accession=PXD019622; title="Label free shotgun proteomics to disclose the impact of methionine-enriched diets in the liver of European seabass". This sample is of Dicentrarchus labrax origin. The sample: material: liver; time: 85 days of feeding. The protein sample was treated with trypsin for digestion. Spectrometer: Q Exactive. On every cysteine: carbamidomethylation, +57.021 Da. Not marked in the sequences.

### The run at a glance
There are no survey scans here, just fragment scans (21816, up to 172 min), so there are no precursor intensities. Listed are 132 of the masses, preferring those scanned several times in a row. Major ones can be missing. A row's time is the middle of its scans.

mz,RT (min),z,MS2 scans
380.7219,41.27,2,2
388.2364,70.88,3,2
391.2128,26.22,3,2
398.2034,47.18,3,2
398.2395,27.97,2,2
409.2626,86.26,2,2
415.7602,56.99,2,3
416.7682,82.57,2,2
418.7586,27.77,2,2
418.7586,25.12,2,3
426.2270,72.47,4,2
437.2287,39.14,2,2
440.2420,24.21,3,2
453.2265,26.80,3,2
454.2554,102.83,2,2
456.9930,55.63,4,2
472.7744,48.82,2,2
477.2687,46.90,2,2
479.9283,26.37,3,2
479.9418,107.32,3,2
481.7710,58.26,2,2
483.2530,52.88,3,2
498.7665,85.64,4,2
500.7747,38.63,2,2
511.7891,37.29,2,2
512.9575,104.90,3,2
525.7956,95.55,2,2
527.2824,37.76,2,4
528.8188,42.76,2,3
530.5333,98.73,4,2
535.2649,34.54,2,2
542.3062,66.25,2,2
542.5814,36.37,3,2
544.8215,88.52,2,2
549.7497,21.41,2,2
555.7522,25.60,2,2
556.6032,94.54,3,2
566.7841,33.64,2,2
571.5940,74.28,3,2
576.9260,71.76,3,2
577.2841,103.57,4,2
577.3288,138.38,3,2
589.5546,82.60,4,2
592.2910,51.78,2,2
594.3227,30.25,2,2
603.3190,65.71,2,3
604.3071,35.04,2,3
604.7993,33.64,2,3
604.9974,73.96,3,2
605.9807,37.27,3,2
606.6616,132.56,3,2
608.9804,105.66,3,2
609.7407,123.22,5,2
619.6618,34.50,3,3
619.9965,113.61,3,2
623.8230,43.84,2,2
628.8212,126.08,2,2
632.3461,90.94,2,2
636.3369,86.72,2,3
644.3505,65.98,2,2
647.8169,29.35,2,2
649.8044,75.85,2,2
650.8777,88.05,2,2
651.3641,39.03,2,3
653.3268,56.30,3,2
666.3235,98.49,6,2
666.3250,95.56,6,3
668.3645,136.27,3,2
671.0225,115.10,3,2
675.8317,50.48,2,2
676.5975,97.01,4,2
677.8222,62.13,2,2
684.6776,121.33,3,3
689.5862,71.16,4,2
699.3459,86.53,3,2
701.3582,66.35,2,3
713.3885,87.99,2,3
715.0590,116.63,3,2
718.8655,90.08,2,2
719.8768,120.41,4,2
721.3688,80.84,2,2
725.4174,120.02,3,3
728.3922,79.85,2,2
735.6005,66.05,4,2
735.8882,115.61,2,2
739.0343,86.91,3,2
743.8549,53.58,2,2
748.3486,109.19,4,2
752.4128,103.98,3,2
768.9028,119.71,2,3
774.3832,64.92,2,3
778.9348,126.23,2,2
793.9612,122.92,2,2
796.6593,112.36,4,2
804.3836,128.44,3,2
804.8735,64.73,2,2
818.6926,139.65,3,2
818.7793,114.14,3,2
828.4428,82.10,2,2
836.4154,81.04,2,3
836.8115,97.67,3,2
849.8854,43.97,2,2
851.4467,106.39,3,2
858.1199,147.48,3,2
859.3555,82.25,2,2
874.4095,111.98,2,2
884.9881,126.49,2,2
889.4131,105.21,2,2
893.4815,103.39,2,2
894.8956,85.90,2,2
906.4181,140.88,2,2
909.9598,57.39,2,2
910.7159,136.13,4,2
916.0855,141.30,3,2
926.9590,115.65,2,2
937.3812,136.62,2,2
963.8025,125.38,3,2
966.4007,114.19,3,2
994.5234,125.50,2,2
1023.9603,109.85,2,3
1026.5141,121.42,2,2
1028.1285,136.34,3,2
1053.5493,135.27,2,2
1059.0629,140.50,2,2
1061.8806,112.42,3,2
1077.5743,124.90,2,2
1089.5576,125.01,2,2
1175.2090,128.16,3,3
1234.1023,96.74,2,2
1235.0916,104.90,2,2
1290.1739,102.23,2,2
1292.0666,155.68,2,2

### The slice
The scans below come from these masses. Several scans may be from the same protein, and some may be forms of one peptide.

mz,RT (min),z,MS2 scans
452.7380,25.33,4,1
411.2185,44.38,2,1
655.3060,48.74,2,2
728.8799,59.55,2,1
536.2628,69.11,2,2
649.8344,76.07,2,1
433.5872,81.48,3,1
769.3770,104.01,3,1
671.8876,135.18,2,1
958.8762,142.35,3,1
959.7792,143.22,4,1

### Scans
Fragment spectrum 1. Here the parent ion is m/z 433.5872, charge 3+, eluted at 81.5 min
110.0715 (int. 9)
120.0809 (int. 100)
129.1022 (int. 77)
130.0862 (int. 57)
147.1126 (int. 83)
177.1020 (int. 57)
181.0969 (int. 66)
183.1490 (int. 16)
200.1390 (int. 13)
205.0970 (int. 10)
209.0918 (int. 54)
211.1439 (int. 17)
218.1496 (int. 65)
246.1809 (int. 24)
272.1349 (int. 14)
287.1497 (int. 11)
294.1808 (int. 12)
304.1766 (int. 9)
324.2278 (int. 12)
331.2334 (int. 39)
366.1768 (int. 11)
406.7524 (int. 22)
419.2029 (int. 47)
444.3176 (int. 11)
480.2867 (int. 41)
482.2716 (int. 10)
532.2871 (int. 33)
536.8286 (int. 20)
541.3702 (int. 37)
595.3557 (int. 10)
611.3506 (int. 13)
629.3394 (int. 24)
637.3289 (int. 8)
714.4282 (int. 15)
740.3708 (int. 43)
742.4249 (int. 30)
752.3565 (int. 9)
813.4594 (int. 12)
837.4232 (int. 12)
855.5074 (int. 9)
Identified fragments:
mz,ion
120.0809,immonium F
147.1126,y1
129.1022,y1-H2O
218.1496,y2
130.0862,y1-NH3
209.0918,b2-H2O
419.2029,int FRD
740.3708,b6-H2O
480.2867,y8²⁺
331.2334,y3
541.3702,y5
532.2871,int LFRD
629.3394,int PLFRD
406.7524,y7²⁺
536.8286,y9²⁺
211.1439,int PL
183.1490,int PL-CO
272.1349,int RD
200.1390,y2-H2O
324.2278,int PLL
837.4232,b7-H2O
444.3176,y4
482.2716,int RDPL
304.1766,int FR
Candidate peptides:
1. EPLFRDPLLAK | 99%

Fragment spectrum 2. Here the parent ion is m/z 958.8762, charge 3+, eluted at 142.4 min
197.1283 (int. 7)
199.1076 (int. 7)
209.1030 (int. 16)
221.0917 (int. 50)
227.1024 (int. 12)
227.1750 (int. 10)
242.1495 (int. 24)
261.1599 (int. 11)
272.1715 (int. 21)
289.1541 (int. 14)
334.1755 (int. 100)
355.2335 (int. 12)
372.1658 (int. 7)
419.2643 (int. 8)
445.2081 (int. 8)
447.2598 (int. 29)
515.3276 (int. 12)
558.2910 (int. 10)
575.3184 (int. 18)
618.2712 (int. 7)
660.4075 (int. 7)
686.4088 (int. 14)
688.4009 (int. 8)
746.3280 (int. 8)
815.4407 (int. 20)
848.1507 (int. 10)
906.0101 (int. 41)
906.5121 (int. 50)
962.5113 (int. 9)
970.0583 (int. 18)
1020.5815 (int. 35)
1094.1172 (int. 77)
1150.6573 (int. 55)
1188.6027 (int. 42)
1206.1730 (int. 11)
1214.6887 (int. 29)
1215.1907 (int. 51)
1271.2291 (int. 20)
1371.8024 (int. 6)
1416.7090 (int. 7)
Identified fragments:
mz,ion
334.1755,b3
1094.1172,y18²⁺
1150.6573,y19²⁺
1215.1907,y20²⁺ 13C
221.0917,b2
906.5121,y15²⁺ 13C
906.0101,y15²⁺
1020.5815,y17²⁺
447.2598,b4
1214.6887,y20²⁺
242.1495,int LQ
1271.2291,y21²⁺
575.3184,b5
970.0583,y16²⁺
686.4088,y11²⁺
515.3276,y4
355.2335,int LLQ
1206.1730,y20-NH3²⁺
261.1599,int IF
558.2910,b5-NH3
227.1750,int LL
688.4009,b6
419.2643,a4
197.1283,int PV
199.1076,int PT
660.4075,a6
1371.8024,y11
Candidate peptides:
1. GYLLQIFTKPVQDRPTLFLEVIQR | 90%

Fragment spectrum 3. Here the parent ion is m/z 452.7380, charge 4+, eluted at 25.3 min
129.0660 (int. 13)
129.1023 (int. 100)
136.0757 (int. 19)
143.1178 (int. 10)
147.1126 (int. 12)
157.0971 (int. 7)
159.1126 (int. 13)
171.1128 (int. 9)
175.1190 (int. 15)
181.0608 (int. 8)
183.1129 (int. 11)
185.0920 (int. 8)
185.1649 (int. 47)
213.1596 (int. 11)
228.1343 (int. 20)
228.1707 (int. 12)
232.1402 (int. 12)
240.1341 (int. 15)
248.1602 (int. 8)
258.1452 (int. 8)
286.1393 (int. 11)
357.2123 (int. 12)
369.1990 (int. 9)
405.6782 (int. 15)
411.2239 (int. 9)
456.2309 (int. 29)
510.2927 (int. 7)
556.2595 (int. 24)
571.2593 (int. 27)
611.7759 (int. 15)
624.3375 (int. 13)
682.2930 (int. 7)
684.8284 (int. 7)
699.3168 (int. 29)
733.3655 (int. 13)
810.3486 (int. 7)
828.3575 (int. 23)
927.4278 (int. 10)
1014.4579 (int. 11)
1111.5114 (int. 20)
Identified fragments:
mz,ion
185.1649,int VI-CO
456.2309,y4
699.3168,y6
571.2593,y5
556.2595,y10²⁺
828.3575,y7
228.1343,b3
1111.5114,y10
240.1341,int KE-H2O
405.6782,y7-H2O²⁺
611.7759,y11-H2O²⁺
175.1190,y1
129.0660,b2
228.1707,int VK
232.1402,y2
357.2123,int VKE
1014.4579,y9
213.1596,int VI
927.4278,y8
143.1178,int AV-CO
369.1990,y3
171.1128,int AV
185.0920,int PS
258.1452,int KE
157.0971,int PS-CO
682.2930,y6-NH3
810.3486,y7-H2O
684.8284,y12²⁺
Candidate peptides:
1. GAVIVKEPSVEQDSHGR | 99%

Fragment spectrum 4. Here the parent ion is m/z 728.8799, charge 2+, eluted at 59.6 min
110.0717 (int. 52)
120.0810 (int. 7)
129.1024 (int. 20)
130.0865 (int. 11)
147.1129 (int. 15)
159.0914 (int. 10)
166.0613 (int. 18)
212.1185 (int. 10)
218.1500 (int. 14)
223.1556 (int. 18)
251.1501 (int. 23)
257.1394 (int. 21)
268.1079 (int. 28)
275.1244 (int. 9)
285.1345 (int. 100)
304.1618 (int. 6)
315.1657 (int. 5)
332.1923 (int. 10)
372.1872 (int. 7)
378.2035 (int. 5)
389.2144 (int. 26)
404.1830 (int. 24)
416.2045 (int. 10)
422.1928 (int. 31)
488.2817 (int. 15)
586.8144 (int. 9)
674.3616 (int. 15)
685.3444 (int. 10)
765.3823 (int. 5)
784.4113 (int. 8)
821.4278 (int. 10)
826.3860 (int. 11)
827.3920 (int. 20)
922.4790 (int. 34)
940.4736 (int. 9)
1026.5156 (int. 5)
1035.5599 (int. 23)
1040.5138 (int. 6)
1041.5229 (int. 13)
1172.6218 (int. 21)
Identified fragments:
mz,ion
285.1345,b2
110.0717,immonium H
922.4790,y8
422.1928,b3
389.2144,y4
404.1830,b3-H2O
1035.5599,y9
251.1501,int HL
257.1394,a2
1172.6218,y10
129.1024,y1-H2O
223.1556,int HL-CO
674.3616,y6
147.1129,y1
488.2817,y5
218.1500,y2
130.0865,y1-NH3
332.1923,y3
159.0914,immonium W
821.4278,y7
586.8144,y10²⁺
275.1244,int HH
372.1872,y4-NH3
120.0810,immonium F
315.1657,y3-NH3
765.3823,b6-H2O
Candidate peptides:
1. FHHLTFWVGNAK | 99%

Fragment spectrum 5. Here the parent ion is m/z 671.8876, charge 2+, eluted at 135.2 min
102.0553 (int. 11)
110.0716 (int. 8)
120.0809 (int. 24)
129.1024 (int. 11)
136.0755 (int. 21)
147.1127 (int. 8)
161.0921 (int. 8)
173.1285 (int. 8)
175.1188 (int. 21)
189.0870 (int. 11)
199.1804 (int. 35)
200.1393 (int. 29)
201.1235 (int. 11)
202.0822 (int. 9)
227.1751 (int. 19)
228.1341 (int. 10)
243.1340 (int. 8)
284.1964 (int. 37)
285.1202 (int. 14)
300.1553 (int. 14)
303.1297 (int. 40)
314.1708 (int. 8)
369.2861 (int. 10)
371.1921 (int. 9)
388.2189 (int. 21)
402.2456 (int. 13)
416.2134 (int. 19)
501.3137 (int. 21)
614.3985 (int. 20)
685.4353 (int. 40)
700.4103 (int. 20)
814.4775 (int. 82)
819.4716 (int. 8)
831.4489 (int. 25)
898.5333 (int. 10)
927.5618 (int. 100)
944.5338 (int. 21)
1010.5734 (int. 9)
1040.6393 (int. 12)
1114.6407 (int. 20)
Identified fragments:
mz,ion
927.5618,y8
814.4775,y7
303.1297,b3
685.4353,y6
284.1964,int AIV
199.1804,int II-CO
200.1393,int NI-CO
175.1188,y1
501.3137,y4
388.2189,a4
614.3985,y5
227.1751,int II
416.2134,b4
285.1202,b3-H2O
402.2456,y3
1040.6393,y9
102.0553,immonium E
189.0870,b2
228.1341,int NI
202.0822,int SN
314.1708,int IEA
161.0921,a2
243.1340,int IE
Candidate peptides:
1. TSNIIEAIVNLR | 99%

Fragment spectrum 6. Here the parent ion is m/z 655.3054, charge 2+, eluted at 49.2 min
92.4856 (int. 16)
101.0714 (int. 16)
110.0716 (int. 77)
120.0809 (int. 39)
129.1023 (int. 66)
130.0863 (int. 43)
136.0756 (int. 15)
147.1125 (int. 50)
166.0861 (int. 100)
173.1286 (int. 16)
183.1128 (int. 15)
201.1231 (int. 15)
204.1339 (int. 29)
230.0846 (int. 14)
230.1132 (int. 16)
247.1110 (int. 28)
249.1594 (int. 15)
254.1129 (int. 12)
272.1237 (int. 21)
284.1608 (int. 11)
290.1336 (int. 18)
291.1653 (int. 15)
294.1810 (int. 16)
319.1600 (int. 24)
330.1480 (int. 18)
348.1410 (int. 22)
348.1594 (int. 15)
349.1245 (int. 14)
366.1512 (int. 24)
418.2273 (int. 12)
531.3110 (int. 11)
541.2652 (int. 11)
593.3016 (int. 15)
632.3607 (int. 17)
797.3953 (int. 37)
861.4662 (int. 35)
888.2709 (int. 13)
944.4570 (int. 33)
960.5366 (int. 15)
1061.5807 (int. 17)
Identified fragments:
mz,ion
110.0716,immonium H
129.1023,y1-H2O
147.1125,y1
130.0863,y1-NH3
120.0809,immonium F
797.3953,y8
944.4570,y9
366.1512,b3
348.1410,b3-H2O
294.1810,y2
593.3016,y6
349.1245,b3-NH3
541.2652,y10²⁺
Candidate peptides:
1. NNHFGFGAGNFK | 99%

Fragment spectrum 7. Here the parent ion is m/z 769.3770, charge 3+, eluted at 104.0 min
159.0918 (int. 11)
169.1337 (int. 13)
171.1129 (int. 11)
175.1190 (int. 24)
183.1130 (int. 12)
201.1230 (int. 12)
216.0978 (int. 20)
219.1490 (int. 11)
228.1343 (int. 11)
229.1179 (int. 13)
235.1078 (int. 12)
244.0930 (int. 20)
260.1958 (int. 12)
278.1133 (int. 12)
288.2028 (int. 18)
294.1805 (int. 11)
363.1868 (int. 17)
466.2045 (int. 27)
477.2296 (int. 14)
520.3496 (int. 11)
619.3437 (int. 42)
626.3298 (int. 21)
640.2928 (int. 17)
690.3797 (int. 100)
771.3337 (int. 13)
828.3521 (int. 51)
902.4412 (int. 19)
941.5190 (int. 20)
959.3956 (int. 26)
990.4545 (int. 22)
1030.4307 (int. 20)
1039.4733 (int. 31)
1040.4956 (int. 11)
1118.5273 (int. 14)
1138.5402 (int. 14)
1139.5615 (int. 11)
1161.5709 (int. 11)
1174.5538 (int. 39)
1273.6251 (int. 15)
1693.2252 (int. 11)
Identified fragments:
mz,ion
1039.4733,y8
466.2045,b5
1138.5402,y9
260.1958,y2
520.3496,y4
Candidate peptides:
1. HGDGVKDIAFQVEDCDFIIK | 90%

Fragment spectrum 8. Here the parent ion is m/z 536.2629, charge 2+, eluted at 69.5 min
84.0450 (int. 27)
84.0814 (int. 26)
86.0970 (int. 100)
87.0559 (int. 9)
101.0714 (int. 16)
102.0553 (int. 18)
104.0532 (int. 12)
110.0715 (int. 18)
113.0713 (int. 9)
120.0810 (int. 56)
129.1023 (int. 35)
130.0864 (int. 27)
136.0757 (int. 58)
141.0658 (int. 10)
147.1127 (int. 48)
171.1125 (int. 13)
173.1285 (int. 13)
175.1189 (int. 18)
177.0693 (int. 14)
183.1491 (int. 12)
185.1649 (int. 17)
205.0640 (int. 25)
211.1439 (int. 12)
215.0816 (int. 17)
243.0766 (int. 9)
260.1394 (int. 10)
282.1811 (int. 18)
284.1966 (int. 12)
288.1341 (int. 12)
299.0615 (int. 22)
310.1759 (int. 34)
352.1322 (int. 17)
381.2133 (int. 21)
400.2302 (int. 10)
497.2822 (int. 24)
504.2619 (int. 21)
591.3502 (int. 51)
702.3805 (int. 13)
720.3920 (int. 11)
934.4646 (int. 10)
Identified fragments:
mz,ion
86.0970,immonium L/I
136.0757,immonium Y
120.0810,immonium F
591.3502,y5
147.1127,y1
129.1023,y1-H2O
310.1759,y2
84.0450,immonium E-H2O
130.0864,y1-NH3
84.0814,immonium K-NH3
205.0640,b2
381.2133,y3
504.2619,prec-CH4SO²⁺
102.0553,immonium E
282.1811,int PLA
352.1322,b3
177.0693,a2
702.3805,y6-H2O
211.1439,int PL
104.0532,immonium M
183.1491,int PL-CO
288.1341,b3-CH4SO
720.3920,y6
141.0658,b2-CH4SO
Candidate peptides:
1. M(+15.99)GFEPLAYK | 99%

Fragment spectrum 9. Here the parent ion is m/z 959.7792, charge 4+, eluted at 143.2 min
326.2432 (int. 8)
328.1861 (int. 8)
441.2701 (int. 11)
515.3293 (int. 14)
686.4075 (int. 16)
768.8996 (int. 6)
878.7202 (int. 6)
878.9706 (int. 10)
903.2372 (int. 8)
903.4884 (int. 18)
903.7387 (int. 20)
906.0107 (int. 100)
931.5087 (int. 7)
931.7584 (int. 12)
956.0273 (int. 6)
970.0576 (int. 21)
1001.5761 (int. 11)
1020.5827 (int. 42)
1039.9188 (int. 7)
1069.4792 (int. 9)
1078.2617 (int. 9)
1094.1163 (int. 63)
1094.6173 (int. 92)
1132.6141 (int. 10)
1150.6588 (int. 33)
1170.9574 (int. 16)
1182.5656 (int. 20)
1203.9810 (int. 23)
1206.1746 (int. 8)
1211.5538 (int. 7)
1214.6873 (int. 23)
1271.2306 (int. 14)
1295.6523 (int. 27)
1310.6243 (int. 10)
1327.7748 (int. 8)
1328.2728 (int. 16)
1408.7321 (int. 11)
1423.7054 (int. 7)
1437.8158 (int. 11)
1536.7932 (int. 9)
Compared with scan 2, this peptide measures about 961.48 Da heavier. The peaks in common include that scan's y11²⁺, y15²⁺, y16²⁺, y17²⁺, y18²⁺, y19²⁺, y20²⁺ and y21²⁺. Moved by the same mass: that scan's b2 to 1182.5656 (b10 here), b3 to 1295.6523 (b11 here), b4 to 1408.7321 (b12 here), b5 to 1536.7932 (b13 here).
Identified fragments:
mz,ion
906.0107,y15²⁺
1094.6173,y18²⁺ 13C
1094.1163,y18²⁺
1020.5827,y17²⁺
1150.6588,y19²⁺
1295.6523,b11
1203.9810,y30³⁺
1214.6873,y20²⁺
970.0576,y16²⁺
1182.5656,b10
903.7387,y30⁴⁺ 13C2
903.4884,y30⁴⁺ 13C
1328.2728,y22²⁺ 13C
1170.9574,y29³⁺
686.4075,y11²⁺
1271.2306,y21²⁺
515.3293,y4
931.7584,y31⁴⁺ 13C
1408.7321,b12
1437.8158,y24²⁺
441.2701,b4
1001.5761,y25³⁺
1132.6141,y28³⁺
1536.7932,b13
1078.2617,y27³⁺
903.2372,y30⁴⁺
1206.1746,y20-NH3²⁺
326.2432,b3
328.1861,int LVD
1327.7748,y22²⁺
931.5087,y31⁴⁺
1039.9188,y26³⁺
768.8996,b13²⁺
Candidate peptides:
1. ILVDYDDKGYLLQIFTKPVQDRPTLFLEVIQR | 99%

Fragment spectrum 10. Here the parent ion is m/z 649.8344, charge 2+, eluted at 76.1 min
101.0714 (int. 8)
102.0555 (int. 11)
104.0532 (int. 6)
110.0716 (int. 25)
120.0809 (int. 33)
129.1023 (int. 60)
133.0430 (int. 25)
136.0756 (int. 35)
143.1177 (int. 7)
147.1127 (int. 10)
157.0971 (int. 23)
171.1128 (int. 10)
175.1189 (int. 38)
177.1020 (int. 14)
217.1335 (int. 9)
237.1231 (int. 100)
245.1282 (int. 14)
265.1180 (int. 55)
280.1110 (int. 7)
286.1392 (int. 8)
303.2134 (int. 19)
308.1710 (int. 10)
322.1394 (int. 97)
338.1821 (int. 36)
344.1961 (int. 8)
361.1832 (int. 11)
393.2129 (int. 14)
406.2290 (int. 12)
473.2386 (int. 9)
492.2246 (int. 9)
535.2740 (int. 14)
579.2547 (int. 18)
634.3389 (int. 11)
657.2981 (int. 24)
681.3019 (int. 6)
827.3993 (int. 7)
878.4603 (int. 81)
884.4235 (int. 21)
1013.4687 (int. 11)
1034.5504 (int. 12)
Identified fragments:
mz,ion
237.1231,a2
322.1394,b3
878.4603,y8
129.1023,y1-H2O
265.1180,b2
136.0756,immonium Y
120.0809,immonium F
245.1282,int PF
535.2740,y5
406.2290,y4
1034.5504,y10
634.3389,y6
102.0555,immonium E
147.1127,y1
473.2386,int PFVE
217.1335,int PF-CO
344.1961,int VPF
Candidate peptides:
1. TYGVPFVETSAK | 99%
Apparently also in the isolation window: GVEEGGLGFDYR (2+, m/z 649.80): b2 157.0971, y1 175.1189, b3 286.1392, y2 338.1821, y5 657.2981, y7 827.3993, y8 884.4235, y9 1013.4687

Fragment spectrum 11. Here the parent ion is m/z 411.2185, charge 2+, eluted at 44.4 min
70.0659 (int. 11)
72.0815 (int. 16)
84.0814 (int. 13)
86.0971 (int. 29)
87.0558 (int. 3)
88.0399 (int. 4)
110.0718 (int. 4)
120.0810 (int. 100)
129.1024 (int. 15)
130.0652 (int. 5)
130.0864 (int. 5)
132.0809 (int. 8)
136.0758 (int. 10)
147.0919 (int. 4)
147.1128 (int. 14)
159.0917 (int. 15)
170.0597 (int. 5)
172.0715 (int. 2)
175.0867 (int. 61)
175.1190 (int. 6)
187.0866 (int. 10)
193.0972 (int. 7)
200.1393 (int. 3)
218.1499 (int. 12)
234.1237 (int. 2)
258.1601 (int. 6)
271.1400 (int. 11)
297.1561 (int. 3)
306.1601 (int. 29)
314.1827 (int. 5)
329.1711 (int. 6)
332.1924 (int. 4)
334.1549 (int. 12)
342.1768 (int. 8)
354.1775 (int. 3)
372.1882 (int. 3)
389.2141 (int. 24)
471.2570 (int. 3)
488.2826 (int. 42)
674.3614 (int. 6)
Relative to scan 4, the neutral mass is about 635.32 Da lighter. Recurring here: scan 4's y1, y2, y3, y4, y5 and y6.
Identified fragments:
mz,ion
120.0810,immonium F
488.2826,y5
306.1601,a2
389.2141,y4
72.0815,immonium V
159.0917,immonium W
129.1024,y1-H2O
147.1128,y1
84.0814,immonium K-NH3
218.1499,y2
334.1549,b2
271.1400,int VGN
342.1768,int VGNA
674.3614,y6
329.1711,y6-NH3²⁺
130.0864,y1-NH3
314.1827,y3-H2O
332.1924,y3
87.0558,immonium N
372.1882,y4-NH3
200.1393,y2-H2O
471.2570,y5-NH3
172.0715,int GN
Candidate peptides:
1. FWVGNAK | 99%

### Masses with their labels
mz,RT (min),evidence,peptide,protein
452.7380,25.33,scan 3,GAVIVKEPSVEQDSHGR,hpda
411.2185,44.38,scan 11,FWVGNAK,hpda
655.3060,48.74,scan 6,NNHFGFGAGNFK,hpda
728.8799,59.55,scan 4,FHHLTFWVGNAK,hpda
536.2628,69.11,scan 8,M(+15.99)GFEPLAYK,hpda
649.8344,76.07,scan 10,TYGVPFVETSAK,GTPase KRas (A0A8P4KT94)
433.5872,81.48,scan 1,EPLFRDPLLAK,hpda
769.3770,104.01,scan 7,HGDGVKDIAFQVEDCDFIIK,hpda
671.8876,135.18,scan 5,TSNIIEAIVNLR,hpda
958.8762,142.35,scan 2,GYLLQIFTKPVQDRPTLFLEVIQR,hpda
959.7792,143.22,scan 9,ILVDYDDKGYLLQIFTKPVQDRPTLFLEVIQR,hpda

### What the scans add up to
- Scans 1, 2, 3, 4, 5, 6, 7, 8, 9 and 11: 10 peptides of 4-hydroxyphenylpyruvate dioxygenase (hpda, A0A8C4GVK9). These scans cover residues 19-30, 40-48, 89-108, 114-130, 163-173, 272-283 and 323-366 of its 398 residues.